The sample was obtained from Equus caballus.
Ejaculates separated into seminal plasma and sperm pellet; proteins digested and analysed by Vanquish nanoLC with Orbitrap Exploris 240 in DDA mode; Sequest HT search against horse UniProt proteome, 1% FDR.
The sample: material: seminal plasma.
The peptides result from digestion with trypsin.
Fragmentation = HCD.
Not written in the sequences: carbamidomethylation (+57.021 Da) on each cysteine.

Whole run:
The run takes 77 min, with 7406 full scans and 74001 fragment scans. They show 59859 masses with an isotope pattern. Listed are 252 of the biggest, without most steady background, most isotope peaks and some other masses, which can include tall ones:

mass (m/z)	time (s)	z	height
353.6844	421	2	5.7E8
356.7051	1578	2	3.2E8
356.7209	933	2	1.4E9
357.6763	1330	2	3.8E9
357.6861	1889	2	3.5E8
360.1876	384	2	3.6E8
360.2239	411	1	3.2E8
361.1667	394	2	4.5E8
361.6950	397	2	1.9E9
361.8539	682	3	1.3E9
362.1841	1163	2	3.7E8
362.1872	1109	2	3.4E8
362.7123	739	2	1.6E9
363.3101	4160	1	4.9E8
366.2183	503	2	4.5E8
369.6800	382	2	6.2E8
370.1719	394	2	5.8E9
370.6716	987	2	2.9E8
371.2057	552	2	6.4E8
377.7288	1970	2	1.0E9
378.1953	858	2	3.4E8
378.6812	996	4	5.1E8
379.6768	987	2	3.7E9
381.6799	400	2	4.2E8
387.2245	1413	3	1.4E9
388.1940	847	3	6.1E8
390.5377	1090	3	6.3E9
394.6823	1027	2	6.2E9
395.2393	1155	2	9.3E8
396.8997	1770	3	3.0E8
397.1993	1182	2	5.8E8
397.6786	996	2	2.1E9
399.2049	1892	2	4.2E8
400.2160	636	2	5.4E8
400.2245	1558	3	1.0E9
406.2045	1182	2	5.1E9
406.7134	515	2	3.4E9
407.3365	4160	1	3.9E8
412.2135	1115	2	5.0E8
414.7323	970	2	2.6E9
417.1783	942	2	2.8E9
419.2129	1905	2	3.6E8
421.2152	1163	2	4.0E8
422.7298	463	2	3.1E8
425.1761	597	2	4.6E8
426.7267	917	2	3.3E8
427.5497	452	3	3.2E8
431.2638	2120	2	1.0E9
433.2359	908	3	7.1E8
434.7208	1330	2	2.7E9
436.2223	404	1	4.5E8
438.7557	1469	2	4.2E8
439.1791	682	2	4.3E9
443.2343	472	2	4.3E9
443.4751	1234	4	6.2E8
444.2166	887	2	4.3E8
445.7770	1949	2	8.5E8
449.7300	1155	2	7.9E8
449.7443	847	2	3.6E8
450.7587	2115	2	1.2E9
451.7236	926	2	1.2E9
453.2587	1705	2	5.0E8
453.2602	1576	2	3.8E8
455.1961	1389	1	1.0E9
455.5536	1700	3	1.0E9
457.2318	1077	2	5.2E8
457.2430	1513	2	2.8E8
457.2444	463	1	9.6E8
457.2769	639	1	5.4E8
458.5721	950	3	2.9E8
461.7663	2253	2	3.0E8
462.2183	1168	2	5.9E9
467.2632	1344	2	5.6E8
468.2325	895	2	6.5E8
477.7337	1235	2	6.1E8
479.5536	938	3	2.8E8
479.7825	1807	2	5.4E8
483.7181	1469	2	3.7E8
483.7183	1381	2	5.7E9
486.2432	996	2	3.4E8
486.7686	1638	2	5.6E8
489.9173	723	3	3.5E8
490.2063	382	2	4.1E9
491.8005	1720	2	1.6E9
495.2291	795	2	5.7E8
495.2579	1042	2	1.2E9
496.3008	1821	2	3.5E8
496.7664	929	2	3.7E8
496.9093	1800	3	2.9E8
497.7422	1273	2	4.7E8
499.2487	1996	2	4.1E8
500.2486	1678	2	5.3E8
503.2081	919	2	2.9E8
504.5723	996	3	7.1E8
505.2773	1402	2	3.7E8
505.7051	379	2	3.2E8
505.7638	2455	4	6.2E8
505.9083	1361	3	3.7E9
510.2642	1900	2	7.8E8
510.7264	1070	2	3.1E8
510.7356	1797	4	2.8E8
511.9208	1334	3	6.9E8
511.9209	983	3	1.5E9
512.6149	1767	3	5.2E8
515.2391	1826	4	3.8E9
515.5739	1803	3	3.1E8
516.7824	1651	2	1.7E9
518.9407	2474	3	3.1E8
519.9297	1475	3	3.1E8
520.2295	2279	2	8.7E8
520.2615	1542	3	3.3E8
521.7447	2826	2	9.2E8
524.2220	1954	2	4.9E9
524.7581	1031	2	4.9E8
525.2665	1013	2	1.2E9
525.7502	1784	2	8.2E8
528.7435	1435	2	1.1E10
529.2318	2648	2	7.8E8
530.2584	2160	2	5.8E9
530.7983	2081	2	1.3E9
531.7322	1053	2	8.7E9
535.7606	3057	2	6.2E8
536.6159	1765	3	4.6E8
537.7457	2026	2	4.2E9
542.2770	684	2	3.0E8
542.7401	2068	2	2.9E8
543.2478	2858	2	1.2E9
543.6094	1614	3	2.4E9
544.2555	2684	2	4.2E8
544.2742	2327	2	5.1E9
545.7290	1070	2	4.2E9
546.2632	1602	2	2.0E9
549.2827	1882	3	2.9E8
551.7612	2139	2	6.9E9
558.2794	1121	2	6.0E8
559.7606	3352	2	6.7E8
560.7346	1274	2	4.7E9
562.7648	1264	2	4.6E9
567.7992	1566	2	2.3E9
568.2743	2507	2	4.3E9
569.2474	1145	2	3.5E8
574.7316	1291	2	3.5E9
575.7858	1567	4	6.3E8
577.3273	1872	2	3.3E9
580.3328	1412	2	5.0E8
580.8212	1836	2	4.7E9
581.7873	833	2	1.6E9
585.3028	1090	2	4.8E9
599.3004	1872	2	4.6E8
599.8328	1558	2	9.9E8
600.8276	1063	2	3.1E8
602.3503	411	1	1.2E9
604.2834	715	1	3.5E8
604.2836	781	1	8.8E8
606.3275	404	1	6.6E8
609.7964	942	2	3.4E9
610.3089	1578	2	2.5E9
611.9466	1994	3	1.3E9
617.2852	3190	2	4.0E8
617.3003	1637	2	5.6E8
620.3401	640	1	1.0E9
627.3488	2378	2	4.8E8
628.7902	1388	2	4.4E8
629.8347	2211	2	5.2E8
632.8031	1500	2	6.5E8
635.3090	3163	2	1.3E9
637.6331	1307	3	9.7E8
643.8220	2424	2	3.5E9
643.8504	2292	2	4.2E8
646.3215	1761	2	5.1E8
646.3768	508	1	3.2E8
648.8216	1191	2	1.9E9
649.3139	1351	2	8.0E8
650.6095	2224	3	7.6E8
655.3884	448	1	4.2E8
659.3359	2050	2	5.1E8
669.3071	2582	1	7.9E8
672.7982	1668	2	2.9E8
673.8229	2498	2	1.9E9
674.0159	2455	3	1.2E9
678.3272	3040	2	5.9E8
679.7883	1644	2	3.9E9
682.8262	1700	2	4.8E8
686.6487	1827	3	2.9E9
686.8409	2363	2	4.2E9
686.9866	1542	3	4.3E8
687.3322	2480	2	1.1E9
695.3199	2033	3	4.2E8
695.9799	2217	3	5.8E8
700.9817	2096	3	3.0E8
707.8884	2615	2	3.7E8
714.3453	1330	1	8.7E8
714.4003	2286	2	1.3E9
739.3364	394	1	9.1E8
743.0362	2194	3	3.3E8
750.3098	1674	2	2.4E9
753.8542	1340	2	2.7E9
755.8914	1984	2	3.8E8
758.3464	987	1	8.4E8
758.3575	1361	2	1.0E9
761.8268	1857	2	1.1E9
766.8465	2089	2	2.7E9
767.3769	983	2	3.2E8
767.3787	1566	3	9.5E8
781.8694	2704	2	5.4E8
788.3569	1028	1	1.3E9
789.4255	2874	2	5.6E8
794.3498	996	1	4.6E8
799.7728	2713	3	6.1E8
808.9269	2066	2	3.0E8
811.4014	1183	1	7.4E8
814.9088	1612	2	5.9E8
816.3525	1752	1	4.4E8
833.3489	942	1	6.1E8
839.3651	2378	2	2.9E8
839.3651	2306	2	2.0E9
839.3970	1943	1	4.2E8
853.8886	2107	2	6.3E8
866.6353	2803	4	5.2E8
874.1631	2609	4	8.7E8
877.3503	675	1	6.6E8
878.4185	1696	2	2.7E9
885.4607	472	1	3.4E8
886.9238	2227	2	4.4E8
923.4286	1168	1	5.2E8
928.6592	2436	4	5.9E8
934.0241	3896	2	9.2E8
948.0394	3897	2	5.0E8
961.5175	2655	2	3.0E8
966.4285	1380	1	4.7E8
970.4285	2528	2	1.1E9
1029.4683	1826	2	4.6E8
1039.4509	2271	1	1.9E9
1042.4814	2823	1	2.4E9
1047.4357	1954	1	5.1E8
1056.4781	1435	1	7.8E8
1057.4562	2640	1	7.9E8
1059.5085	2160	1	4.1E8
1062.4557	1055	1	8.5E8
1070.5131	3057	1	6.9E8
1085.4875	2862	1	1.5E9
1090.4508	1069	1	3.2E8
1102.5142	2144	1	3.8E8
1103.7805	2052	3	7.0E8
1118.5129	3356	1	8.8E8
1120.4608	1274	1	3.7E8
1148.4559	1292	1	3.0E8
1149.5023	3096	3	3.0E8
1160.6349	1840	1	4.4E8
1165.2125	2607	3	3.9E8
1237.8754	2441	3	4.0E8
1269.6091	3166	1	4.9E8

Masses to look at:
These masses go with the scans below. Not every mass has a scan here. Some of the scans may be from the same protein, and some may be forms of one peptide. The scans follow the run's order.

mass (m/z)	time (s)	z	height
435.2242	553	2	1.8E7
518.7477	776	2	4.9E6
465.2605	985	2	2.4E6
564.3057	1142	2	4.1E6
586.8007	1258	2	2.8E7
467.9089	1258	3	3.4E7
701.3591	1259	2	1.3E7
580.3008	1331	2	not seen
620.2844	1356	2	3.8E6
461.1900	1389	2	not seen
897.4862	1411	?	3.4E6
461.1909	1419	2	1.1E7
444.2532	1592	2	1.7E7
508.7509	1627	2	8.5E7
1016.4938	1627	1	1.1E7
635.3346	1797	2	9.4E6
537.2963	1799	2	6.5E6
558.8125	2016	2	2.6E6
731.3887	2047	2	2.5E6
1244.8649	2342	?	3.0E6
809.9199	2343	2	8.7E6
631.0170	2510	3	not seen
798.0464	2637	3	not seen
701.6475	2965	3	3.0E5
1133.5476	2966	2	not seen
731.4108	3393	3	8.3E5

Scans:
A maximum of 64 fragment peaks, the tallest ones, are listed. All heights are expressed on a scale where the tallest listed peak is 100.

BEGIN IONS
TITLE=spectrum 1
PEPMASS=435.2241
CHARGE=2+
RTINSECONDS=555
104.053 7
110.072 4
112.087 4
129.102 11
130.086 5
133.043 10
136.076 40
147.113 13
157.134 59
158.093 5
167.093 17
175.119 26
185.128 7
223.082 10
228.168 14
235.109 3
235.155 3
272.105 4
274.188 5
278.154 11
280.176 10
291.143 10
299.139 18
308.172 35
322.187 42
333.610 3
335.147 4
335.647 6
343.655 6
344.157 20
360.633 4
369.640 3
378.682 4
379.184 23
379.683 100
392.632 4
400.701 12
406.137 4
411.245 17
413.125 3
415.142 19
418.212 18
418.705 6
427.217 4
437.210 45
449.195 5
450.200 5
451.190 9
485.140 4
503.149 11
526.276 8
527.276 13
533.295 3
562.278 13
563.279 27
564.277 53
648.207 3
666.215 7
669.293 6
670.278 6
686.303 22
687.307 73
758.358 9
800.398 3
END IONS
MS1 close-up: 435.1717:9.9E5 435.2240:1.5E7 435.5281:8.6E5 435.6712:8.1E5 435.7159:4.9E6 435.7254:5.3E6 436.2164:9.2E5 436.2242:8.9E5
Suggested sequence: unidentified

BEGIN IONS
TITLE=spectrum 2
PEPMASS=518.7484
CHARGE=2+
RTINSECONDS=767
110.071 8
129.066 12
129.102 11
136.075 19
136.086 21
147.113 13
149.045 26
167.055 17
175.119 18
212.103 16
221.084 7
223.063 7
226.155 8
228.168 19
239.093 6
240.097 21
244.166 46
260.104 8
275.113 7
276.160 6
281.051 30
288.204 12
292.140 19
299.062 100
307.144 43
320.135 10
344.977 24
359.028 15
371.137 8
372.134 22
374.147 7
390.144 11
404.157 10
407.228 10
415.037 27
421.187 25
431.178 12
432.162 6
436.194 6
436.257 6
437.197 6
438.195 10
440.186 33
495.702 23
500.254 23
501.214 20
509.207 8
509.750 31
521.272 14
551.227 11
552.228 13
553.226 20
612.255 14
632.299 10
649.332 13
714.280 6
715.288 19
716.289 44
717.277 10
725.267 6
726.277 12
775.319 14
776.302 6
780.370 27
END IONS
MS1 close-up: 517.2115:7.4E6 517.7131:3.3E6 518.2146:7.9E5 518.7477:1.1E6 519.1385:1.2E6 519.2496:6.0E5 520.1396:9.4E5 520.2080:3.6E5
Suggested sequence: QQMQNYPK
Estimated confidence: near certain
Peaks accounted for: 129.10 y1-H2O; 136.08 immonium Y; 147.11 y1; 226.16 y2-H2O; 240.10 b2-NH3; 244.17 y2; 371.14 b3-NH3; 374.15 internal MQN; 407.23 y3; 521.27 y4; 612.26 b5-H2O; 632.30 y5-NH3; 649.33 y5; 775.32 b6-H2O; 776.30 b6-NH3; 780.37 y6

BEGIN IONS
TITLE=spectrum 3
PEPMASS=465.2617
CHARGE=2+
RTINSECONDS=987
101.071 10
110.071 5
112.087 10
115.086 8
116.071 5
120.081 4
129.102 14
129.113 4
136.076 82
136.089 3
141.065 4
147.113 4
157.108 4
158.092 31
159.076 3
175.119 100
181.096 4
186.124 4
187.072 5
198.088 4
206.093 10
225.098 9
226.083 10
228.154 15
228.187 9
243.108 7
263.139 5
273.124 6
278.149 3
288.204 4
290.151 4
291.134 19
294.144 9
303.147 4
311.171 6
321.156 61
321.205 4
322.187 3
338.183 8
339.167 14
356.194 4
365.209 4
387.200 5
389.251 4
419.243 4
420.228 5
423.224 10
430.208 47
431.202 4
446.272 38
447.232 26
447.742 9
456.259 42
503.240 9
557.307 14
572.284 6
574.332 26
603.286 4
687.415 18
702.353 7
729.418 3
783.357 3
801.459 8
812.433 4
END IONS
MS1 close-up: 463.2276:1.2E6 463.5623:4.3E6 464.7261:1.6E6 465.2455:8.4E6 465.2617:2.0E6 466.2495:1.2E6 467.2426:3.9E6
Suggested sequence: QNLQGTLR
Estimated confidence: near certain
Peaks accounted for: 101.07 a1; 112.09 immonium R-NH3; 129.11 immonium R; 141.07 internal GT-H2O; 157.11 y1-H2O; 158.09 y1-NH3; 159.08 internal GT; 175.12 y1; 225.10 b2-H2O; 226.08 b2-NH3; 243.11 b2; 288.20 y2; 338.18 b3-H2O; 339.17 b3-NH3; 356.19 b3; 389.25 y3; 446.27 y4; 456.26 p-H2O^2; 557.31 y5-NH3; 574.33 y5; 687.42 y6; 801.46 y7

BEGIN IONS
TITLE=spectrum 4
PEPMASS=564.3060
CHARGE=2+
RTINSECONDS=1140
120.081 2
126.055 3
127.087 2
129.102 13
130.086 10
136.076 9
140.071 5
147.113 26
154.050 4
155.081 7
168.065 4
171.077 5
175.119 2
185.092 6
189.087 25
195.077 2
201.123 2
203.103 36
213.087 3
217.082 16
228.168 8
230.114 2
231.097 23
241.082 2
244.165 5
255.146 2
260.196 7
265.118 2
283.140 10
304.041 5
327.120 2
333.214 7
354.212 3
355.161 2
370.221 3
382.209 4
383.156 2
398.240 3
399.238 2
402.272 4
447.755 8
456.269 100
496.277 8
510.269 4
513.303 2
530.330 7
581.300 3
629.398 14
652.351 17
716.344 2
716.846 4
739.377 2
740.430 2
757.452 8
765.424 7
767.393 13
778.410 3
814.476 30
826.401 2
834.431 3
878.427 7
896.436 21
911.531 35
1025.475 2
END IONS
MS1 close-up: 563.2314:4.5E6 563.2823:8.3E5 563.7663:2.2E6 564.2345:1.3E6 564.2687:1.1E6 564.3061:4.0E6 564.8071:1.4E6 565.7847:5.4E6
Suggested sequence: SEPGQVQAAIK
Estimated confidence: near certain
Peaks accounted for: 127.09 internal PG-CO; 129.10 y1-H2O; 130.09 y1-NH3; 147.11 y1; 155.08 internal PG; 189.09 a2; 217.08 b2; 260.20 y2; 283.14 internal PGQ; 382.21 internal PGQV; 402.27 y4; 447.76 y9-NH3^2; 456.27 y9^2; 510.27 internal PGQVQ; 513.30 y5-NH3; 530.33 y5; 581.30 internal PGQVQA; 629.40 y6; 740.43 y7-NH3; 757.45 y7; 814.48 y8; 911.53 y9
Probable co-eluting peptide: TEEDGVYSVK (2+), giving 231.10 b2; 333.21 y3; 496.28 y4; 767.39 y7; 896.44 y8; 1025.48 y9

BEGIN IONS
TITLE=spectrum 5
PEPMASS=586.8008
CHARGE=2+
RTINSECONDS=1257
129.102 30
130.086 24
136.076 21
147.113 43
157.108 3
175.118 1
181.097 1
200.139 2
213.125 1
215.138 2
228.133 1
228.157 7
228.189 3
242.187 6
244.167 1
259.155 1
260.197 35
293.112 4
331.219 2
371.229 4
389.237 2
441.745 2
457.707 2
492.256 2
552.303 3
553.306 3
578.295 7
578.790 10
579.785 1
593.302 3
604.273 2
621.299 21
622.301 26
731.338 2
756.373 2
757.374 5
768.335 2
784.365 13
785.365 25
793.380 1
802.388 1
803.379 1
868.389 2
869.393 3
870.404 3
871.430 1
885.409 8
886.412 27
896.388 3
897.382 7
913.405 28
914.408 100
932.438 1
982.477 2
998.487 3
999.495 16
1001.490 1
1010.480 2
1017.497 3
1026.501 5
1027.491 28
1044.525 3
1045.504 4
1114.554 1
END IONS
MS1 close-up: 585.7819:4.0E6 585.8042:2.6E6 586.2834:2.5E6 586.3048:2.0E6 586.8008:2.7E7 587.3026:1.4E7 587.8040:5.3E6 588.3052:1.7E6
Suggested sequence: RFSTEYELK
Estimated confidence: near certain
Peaks accounted for: 129.10 y1-H2O; 130.09 y1-NH3; 136.08 immonium Y; 147.11 y1; 242.19 y2-H2O; 260.20 y2; 371.23 y3-H2O; 389.24 y3; 492.26 b4; 552.30 y4; 593.30 a5; 604.27 b5-NH3; 621.30 b5; 784.37 b6; 885.41 a7; 913.41 b7; 998.49 y8-H2O

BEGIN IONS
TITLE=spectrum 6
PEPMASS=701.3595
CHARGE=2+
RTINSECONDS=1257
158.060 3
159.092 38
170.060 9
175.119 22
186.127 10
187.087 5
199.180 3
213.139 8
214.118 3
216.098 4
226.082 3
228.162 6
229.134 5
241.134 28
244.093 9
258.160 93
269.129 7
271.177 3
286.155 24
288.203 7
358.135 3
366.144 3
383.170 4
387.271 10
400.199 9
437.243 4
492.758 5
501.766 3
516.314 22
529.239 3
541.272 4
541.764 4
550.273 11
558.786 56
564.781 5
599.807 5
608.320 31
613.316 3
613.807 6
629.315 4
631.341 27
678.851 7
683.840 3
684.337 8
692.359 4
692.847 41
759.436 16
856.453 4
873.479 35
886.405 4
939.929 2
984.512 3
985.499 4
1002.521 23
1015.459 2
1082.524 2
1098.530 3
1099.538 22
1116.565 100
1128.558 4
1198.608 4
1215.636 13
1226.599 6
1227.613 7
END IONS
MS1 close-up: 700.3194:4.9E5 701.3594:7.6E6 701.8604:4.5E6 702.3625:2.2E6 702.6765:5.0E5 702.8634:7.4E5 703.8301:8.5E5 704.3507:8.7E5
Suggested sequence: WVNENKDEVLR
Estimated confidence: near certain
Peaks accounted for: 159.09 immonium W; 175.12 y1; 214.12 internal VN; 216.10 internal NE-CO; 226.08 internal NE-H2O; 244.09 internal NE; 258.16 a2; 271.18 y2-NH3; 286.16 b2; 288.20 y2; 358.14 internal NEN; 383.17 b3-NH3; 387.27 y3; 400.20 b3; 437.24 y7^2; 492.76 y8-H2O^2; 501.77 y8^2; 516.31 y4; 529.24 b4; 550.27 y9-NH3^2; 558.79 y9^2; 599.81 y10-NH3^2; 608.32 y10^2; 631.34 y5; 692.36 p-H2O^2; 692.85 p-NH3^2; 759.44 y6; 856.45 y7-NH3; 873.48 y7; 886.41 b7; 984.51 y8-H2O; 985.50 y8-NH3; 1002.52 y8; 1099.54 y9-NH3; 1116.57 y9; 1198.61 y10-NH3; 1215.64 y10

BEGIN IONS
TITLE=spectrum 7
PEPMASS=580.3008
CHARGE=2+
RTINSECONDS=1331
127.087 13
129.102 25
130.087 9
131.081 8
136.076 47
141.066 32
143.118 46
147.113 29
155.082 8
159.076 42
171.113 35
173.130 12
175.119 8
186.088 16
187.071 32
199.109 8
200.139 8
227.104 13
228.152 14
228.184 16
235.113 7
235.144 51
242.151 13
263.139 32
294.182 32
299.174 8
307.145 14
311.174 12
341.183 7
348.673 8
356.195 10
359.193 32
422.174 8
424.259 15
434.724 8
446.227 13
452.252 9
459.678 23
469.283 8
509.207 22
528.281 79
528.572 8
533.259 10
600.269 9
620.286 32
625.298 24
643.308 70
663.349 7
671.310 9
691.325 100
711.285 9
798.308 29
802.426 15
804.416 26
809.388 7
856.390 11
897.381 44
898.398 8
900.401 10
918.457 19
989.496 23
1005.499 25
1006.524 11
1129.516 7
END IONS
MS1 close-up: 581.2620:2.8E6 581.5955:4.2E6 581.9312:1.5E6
Suggested sequence: GLANIASSSPDK
Estimated confidence: near certain
Peaks accounted for: 129.10 y1-H2O; 130.09 y1-NH3; 143.12 a2; 147.11 y1; 171.11 b2; 242.15 b3; 299.17 internal LAN; 341.18 y3-H2O; 356.20 b4; 359.19 y3; 446.23 y4; 452.25 b5-NH3; 469.28 b5; 533.26 y5; 620.29 y6; 691.33 y7; 804.42 y8; 918.46 y9; 989.50 y10

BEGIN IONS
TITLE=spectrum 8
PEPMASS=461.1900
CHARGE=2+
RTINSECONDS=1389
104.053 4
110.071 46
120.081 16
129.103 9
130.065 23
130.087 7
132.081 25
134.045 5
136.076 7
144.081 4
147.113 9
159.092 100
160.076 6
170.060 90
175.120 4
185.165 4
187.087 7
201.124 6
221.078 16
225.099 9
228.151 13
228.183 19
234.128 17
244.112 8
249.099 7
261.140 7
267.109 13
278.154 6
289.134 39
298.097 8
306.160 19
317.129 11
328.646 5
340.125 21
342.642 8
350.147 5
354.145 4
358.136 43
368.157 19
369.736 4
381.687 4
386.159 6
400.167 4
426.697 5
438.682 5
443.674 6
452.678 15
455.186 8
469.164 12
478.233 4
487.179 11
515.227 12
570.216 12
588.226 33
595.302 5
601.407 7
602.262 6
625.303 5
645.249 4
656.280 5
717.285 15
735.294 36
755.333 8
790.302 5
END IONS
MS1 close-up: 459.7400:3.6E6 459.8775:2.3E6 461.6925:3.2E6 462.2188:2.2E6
Suggested sequence: WFTEHSD
Estimated confidence: near certain
Peaks accounted for: 110.07 immonium H; 120.08 immonium F; 134.05 y1; 159.09 immonium W; 221.08 y2; 225.10 internal HS; 249.10 internal EH-H2O; 267.11 internal EH; 306.16 a2; 340.13 y3-H2O; 350.15 internal TEH-H2O; 358.14 y3; 368.16 internal TEH; 452.68 p-NH3^2; 455.19 internal TEHS; 469.16 y4-H2O; 487.18 y4; 515.23 internal FTEH; 570.22 y5-H2O; 588.23 y5; 717.29 y6-H2O; 735.29 y6

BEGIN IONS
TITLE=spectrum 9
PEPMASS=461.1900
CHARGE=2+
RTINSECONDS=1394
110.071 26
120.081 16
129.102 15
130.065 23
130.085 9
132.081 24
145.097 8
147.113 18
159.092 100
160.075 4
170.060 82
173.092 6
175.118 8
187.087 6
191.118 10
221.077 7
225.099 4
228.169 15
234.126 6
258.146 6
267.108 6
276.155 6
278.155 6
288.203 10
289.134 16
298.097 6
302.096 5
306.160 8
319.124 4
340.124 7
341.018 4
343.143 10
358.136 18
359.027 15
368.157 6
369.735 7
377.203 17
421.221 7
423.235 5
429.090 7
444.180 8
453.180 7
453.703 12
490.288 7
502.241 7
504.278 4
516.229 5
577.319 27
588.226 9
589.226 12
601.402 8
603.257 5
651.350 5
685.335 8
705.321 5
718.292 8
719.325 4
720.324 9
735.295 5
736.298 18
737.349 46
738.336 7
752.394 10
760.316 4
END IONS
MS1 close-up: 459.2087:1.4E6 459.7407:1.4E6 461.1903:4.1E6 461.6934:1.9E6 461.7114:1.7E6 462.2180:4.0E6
The same precursor as scan 8 and at about the same time. Recurring here: scan 8's y2, y3, y5 and y6.
Suggested sequence: WFTEHSD
Estimated confidence: near certain
Peaks accounted for: 110.07 immonium H; 120.08 immonium F; 159.09 immonium W; 221.08 y2; 306.16 a2; 340.12 y3-H2O; 358.14 y3; 368.16 internal TEH; 588.23 y5; 735.30 y6

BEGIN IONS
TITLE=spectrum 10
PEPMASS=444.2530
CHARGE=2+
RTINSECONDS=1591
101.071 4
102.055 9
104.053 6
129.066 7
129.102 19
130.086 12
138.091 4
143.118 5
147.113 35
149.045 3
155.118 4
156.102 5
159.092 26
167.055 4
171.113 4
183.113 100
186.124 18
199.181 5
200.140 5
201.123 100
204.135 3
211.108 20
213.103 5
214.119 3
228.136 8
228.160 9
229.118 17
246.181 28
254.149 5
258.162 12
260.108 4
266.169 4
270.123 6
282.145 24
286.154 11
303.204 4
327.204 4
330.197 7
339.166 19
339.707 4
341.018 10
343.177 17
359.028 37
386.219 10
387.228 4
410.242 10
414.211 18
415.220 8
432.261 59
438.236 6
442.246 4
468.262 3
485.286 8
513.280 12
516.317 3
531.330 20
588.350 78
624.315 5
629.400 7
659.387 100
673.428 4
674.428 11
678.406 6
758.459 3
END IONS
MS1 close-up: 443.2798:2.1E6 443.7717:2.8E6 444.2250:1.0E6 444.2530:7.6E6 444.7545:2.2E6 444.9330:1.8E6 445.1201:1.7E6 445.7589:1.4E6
Suggested sequence: EVAGVWVK
Estimated confidence: near certain
Peaks accounted for: 101.07 internal AG-CO; 102.06 a1; 129.07 internal AG; 129.10 y1-H2O; 130.09 y1-NH3; 143.12 internal VA-CO; 147.11 y1; 159.09 immonium W; 171.11 internal VA; 201.12 a2; 211.11 b2-H2O; 228.14 internal VAG; 229.12 b2; 246.18 y2; 258.16 internal VW-CO; 266.17 y4^2; 282.15 b3-H2O; 286.15 internal VW; 327.20 internal VAGV; 330.20 y6^2; 339.17 b4-H2O; 343.18 internal GVW; 414.21 internal AGVW; 432.26 y3; 438.24 b5-H2O; 442.25 internal GVWV; 531.33 y4; 588.35 y5; 624.32 b6-H2O; 659.39 y6; 758.46 y7

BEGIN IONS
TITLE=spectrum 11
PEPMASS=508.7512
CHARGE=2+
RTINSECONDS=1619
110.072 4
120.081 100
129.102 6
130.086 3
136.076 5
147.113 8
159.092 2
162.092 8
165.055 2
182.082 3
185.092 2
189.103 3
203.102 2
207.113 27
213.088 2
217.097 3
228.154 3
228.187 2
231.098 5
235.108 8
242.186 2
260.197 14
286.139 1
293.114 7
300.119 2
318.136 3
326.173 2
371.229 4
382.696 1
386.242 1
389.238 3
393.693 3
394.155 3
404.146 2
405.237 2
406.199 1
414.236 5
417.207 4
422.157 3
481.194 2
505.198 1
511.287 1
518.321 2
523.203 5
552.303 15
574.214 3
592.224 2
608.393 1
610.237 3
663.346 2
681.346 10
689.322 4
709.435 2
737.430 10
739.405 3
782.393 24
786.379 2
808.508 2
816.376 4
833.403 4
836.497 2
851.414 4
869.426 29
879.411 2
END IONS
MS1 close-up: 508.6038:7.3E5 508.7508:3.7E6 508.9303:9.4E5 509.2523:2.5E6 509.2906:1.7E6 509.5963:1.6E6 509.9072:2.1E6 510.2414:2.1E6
Against scan 5, the neutral mass is about 156.10 Da lighter. The peaks in common include that scan's y1, y2, y3 and y4.
Suggested sequence: FSTEYELK
Estimated confidence: near certain
Peaks accounted for: 120.08 immonium F; 129.10 y1-H2O; 130.09 y1-NH3; 136.08 immonium Y; 147.11 y1; 203.10 internal TE-CO; 207.11 a2; 213.09 internal TE-H2O; 217.10 b2-H2O; 231.10 internal TE; 235.11 b2; 242.19 y2-H2O; 260.20 y2; 293.11 internal EY; 371.23 y3-H2O; 382.70 y6-H2O^2; 389.24 y3; 404.15 internal EYE-H2O; 406.20 internal YEL; 422.16 internal EYE; 481.19 internal STEY; 523.20 internal TEYE; 552.30 y4; 681.35 y5; 782.39 y6; 851.41 y7-H2O; 869.43 y7

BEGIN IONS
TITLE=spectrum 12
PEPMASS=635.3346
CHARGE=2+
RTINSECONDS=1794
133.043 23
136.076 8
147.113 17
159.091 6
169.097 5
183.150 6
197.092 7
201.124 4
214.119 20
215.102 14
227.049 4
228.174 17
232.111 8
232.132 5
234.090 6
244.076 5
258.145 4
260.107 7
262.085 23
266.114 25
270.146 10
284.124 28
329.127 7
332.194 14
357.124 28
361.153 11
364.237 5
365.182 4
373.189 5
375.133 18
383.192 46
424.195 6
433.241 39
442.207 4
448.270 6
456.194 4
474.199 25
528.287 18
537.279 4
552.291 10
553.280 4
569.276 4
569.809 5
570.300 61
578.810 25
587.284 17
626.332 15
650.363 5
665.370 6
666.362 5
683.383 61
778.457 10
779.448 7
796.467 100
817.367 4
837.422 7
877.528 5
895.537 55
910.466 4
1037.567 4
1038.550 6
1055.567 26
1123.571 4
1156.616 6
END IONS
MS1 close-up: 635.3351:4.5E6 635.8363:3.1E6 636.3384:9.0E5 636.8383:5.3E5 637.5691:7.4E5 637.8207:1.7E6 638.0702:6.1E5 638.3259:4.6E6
Suggested sequence: [Acetyl]-ATCVLLHTGQK
Estimated confidence: near certain
Peaks accounted for: 133.04 immonium C(cam); 147.11 y1; 197.09 b2-H2O; 215.10 b2; 232.11 internal CV-CO; 234.09 internal TC-CO; 244.08 internal TC-H2O; 258.15 y2-NH3; 260.11 internal CV; 262.09 internal TC; 332.19 y3; 357.12 b3-H2O; 361.15 internal TCV; 364.24 internal LLH; 373.19 internal CVL; 375.13 b3; 424.20 internal HTGQ; 433.24 y4; 448.27 y8^2; 456.19 b4-H2O; 474.20 b4; 528.29 y9^2; 552.29 y5-H2O; 569.28 b5-H2O; 569.81 y10-H2O^2; 570.30 y5; 578.81 y10^2; 587.28 b5; 626.33 p-H2O^2; 665.37 y6-H2O; 666.36 y6-NH3; 683.38 y6; 778.46 y7-H2O; 779.45 y7-NH3; 796.47 y7; 837.42 b7; 877.53 y8-H2O; 895.54 y8; 1055.57 y9; 1156.62 y10

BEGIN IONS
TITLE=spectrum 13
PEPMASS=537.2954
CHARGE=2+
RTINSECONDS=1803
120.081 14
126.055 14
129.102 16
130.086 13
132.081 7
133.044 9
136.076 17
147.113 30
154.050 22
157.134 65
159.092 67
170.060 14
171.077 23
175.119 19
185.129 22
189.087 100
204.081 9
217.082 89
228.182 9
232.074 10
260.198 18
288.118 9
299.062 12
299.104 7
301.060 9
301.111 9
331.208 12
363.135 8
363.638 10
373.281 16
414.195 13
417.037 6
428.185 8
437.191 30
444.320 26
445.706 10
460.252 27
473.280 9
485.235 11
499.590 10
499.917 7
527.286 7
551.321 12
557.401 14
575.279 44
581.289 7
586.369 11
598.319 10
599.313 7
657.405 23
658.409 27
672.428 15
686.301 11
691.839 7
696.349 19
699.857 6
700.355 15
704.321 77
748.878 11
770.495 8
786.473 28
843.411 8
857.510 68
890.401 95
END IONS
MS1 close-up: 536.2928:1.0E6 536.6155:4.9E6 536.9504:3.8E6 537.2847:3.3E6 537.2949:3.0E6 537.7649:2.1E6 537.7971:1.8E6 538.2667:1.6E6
Suggested sequence: SEANDIALLK
Estimated confidence: near certain
Peaks accounted for: 129.10 y1-H2O; 130.09 y1-NH3; 147.11 y1; 189.09 a2; 217.08 b2; 260.20 y2; 288.12 b3; 373.28 y3; 444.32 y4; 557.40 y5; 672.43 y6; 786.47 y7; 857.51 y8

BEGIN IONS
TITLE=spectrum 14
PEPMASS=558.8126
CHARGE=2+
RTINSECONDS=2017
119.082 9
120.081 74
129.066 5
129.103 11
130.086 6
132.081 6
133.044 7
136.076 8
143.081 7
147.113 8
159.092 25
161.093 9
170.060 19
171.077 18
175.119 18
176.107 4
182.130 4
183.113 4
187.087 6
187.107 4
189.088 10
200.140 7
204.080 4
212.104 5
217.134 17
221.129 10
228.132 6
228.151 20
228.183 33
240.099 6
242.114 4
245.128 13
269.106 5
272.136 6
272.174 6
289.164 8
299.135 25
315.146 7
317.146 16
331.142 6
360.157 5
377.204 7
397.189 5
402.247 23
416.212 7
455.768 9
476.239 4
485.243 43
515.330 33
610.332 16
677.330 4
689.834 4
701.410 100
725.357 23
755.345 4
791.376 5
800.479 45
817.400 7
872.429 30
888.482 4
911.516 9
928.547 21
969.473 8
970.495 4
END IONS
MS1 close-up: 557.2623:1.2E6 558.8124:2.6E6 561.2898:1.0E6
Suggested sequence: STQVWILNR
Estimated confidence: near certain
Peaks accounted for: 159.09 immonium W; 161.09 a2; 171.08 b2-H2O; 175.12 y1; 189.09 b2; 200.14 internal QV-CO; 228.13 internal QV; 272.14 y2-NH3; 289.16 y2; 299.14 b3-H2O; 317.15 b3; 402.25 y3; 416.21 b4; 515.33 y4; 701.41 y5; 800.48 y6; 911.52 y7-NH3; 928.55 y7

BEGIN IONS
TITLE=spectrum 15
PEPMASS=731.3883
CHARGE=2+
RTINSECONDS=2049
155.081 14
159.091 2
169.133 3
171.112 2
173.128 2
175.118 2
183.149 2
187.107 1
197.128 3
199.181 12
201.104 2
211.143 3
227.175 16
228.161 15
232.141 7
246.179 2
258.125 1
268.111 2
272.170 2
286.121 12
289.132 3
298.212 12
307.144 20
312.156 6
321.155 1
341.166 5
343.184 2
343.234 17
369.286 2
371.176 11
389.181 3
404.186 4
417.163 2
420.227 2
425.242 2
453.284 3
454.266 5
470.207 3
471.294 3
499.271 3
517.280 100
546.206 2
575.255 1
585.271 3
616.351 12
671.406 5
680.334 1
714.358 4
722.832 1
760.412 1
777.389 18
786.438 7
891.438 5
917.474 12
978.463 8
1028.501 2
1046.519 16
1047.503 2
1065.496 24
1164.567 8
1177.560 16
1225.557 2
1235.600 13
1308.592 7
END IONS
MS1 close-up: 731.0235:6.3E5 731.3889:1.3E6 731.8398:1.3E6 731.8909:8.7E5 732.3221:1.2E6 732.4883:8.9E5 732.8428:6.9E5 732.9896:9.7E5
Suggested sequence: LLAVSSNPYLGDGR
Estimated confidence: near certain
Peaks accounted for: 171.11 internal AV; 175.12 y1; 187.11 internal VS; 199.18 a2; 227.18 b2; 232.14 y2; 298.21 b3; 404.19 y4; 680.33 y6; 777.39 y7; 891.44 y8; 978.46 y9; 1065.50 y10; 1164.57 y11; 1235.60 y12

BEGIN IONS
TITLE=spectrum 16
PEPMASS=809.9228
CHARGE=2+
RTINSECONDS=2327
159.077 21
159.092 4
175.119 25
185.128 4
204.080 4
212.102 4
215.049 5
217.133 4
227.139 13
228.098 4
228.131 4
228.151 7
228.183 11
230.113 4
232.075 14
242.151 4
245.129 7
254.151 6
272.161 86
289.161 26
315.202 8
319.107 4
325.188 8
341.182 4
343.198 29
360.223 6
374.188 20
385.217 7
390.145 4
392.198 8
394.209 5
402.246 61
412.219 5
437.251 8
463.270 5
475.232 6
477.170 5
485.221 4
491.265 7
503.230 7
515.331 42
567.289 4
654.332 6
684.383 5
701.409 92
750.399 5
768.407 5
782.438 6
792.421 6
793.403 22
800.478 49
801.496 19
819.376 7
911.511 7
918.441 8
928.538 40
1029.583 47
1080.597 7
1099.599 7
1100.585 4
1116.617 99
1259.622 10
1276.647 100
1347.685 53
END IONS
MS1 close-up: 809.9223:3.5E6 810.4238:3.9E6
Against scan 14, this peptide measures about 502.22 Da heavier. Shared peaks include scan 14's y1, y2, y3, y4, y5, y6 and y7. Shifted by that mass: scan 14's b4 to 918.44 (b9 here).
Suggested sequence: TGLACSTQVWILNR
Estimated confidence: near certain
Peaks accounted for: 159.08 b2; 159.09 immonium W; 175.12 y1; 185.13 internal LA; 204.08 internal AC-CO; 212.10 internal TQ-H2O; 230.11 internal TQ; 232.08 internal AC; 242.15 internal GLA; 254.15 b3-H2O; 272.16 b3; 289.16 y2; 315.20 a4; 319.11 internal ACS; 325.19 b4-H2O; 343.20 b4; 385.22 y3-NH3; 402.25 y3; 475.23 a5; 485.22 b5-H2O; 503.23 b5; 515.33 y4; 684.38 y5-NH3; 701.41 y5; 750.40 y13-H2O^2; 800.48 y6; 911.51 y7-NH3; 918.44 b9; 928.54 y7; 1029.58 y8; 1099.60 y9-NH3; 1116.62 y9; 1259.62 y10-NH3; 1276.65 y10; 1347.69 y11

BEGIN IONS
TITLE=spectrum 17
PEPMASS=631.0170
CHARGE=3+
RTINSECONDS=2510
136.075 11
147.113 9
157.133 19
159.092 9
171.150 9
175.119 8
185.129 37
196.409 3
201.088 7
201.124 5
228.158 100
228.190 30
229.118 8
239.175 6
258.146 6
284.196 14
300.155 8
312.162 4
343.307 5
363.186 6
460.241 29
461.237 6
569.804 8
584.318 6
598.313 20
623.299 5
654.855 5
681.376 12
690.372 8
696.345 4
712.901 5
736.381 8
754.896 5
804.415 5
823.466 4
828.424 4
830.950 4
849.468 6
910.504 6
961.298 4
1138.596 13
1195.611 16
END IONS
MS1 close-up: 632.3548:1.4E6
Suggested sequence: LAVVEALGPMSHLLPSEK
Estimated confidence: near certain
Peaks accounted for: 147.11 y1; 157.13 a2; 185.13 b2; 201.09 internal EA; 201.12 internal VE-CO; 229.12 internal VE; 258.15 y2-H2O; 284.20 b3; 300.16 internal VEA; 363.19 y3; 460.24 y4; 569.80 y10^2; 598.31 y11^2; 654.86 y12^2; 681.38 y13-H2O^2; 690.37 y13^2; 754.90 y14^2; 804.42 y15^2; 823.47 y7; 910.50 y8; 1138.60 y10; 1195.61 y11

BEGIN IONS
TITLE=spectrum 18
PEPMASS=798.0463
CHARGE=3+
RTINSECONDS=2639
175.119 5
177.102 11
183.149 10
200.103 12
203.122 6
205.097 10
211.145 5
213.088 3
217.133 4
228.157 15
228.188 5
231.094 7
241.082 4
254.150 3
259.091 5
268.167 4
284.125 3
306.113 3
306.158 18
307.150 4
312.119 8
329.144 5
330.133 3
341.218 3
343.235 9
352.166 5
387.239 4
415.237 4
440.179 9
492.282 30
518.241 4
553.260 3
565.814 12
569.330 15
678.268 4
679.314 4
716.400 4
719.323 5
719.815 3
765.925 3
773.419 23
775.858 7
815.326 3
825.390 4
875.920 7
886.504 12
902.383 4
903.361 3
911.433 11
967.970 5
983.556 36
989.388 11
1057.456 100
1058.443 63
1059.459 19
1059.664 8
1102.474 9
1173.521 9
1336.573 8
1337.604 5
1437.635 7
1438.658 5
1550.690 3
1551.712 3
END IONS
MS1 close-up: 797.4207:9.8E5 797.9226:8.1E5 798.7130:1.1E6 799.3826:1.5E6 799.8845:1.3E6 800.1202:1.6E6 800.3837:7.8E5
Suggested sequence: EEAQLATVLTYALSSHCPDMR
Estimated confidence: near certain
Peaks accounted for: 175.12 y1; 231.09 a2; 241.08 b2-H2O; 259.09 b2; 306.16 y2; 312.12 b3-H2O; 329.14 internal EAQ; 330.13 b3; 440.18 b4-H2O; 518.24 y4; 553.26 b5-H2O; 678.27 y5; 719.32 y12^2; 775.86 y13^2; 815.33 y6; 825.39 y14^2; 875.92 y15^2; 911.43 y16^2; 967.97 y17^2; 989.39 y8; 1102.47 y9; 1173.52 y10; 1336.57 y11; 1437.64 y12; 1550.69 y13

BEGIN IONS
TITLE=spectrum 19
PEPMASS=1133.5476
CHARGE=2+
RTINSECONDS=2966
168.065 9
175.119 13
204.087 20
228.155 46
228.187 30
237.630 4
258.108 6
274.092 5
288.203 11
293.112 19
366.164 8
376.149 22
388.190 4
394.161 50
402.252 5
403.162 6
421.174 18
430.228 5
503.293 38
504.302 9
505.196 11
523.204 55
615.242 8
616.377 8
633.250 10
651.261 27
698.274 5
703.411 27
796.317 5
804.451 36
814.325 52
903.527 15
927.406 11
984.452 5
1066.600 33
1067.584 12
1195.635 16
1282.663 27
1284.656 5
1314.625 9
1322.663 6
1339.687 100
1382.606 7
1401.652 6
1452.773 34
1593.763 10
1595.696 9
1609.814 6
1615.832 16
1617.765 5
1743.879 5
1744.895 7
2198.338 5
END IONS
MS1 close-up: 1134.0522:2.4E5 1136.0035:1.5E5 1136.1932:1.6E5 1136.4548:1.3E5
Suggested sequence: no peptide assigned

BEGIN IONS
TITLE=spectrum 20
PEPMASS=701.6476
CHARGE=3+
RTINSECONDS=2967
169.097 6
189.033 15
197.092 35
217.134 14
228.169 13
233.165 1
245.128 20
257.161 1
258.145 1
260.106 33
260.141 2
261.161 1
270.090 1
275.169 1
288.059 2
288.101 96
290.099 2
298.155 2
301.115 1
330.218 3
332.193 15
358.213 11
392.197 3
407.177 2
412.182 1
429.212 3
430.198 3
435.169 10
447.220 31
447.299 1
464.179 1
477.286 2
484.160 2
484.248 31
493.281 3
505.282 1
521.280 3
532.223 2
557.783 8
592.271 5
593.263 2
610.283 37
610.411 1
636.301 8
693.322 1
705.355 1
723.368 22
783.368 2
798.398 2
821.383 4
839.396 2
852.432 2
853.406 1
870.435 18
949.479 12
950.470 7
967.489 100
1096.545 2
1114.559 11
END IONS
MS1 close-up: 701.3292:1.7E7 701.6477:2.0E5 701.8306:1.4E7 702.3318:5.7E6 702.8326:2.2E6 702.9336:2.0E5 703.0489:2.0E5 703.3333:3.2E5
Suggested sequence: no reliable match

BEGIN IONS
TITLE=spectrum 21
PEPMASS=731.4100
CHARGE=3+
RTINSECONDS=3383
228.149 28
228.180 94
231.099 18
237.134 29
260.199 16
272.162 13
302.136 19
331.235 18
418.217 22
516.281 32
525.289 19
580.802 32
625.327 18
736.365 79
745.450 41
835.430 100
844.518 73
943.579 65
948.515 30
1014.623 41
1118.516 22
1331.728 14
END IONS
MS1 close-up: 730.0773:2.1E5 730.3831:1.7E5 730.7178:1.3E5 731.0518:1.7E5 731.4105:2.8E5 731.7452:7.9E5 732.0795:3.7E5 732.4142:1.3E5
Suggested sequence: VHAELADVLTEAVVDSVLAIK
Estimated confidence: near certain
Peaks accounted for: 231.10 internal TE; 237.13 b2; 260.20 y2; 302.14 internal TEA; 331.24 y3; 418.22 b8^2; 516.28 b10-H2O^2; 525.29 b10^2; 580.80 b11-H2O^2; 625.33 b12^2; 736.37 b7; 745.45 y7; 835.43 b8; 844.52 y8; 943.58 y9; 948.52 b9; 1014.62 y10

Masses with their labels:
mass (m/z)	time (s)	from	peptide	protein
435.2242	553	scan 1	not assigned	-
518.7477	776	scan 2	QQMQNYPK	CD63
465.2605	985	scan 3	QNLQGTLR	ACR
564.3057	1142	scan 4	SEPGQVQAAIK	AKR1A1
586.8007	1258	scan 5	RFSTEYELK	Aminopeptidase (A0A3Q2KXH2)
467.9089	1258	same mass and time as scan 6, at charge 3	WVNENKDEVLR	Aminopeptidase (A0A3Q2KXH2)
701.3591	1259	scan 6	WVNENKDEVLR	Aminopeptidase (A0A3Q2KXH2)
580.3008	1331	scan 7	GLANIASSSPDK	MROH1
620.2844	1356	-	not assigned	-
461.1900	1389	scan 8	WFTEHSD	Aminopeptidase (A0A3Q2KXH2)
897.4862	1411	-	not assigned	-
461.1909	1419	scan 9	WFTEHSD	Aminopeptidase (A0A3Q2KXH2)
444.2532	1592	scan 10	EVAGVWVK	GM2A
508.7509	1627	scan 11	FSTEYELK	Aminopeptidase (A0A3Q2KXH2)
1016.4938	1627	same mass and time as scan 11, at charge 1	FSTEYELK	Aminopeptidase (A0A3Q2KXH2)
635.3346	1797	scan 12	[Acetyl]-ATCVLLHTGQK	AKR1A1
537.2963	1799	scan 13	SEANDIALLK	ACR
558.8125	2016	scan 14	STQVWILNR	Aminopeptidase (A0A3Q2KXH2)
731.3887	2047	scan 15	LLAVSSNPYLGDGR	MROH1
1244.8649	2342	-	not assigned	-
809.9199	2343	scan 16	TGLACSTQVWILNR	Aminopeptidase (A0A3Q2KXH2)
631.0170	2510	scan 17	LAVVEALGPMSHLLPSEK	MROH1
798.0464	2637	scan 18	EEAQLATVLTYALSSHCPDMR	B4GAT1
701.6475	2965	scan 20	not assigned	-
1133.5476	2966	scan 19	not assigned	-
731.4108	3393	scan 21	VHAELADVLTEAVVDSVLAIK	CCT6A

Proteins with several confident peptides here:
- Scans 3 and 13: 2 peptides of Acrosin (ACR, F6ZRT9). These scans cover residues 35-42 and 139-148 of its 402 residues.
- Scans 4 and 12: 2 peptides of Aldo-keto reductase family 1 member A1 (AKR1A1, K9K2L1). These scans cover residues 2-12 and 23-33 of its 324 residues.
- Scans 5, 6, 8, 9, 11, 14 and 16: 6 peptides of Aminopeptidase (LOC111767504, A0A3Q2KXH2). These scans cover residues 830-843, 908-916 and 950-967 of its 967 residues.
- Scans 7, 15 and 17: 3 peptides of Maestro heat like repeat family member 1 (MROH1, A0A9L0QY36). These scans cover residues 241-258, 542-555 and 1384-1395 of its 1654 residues.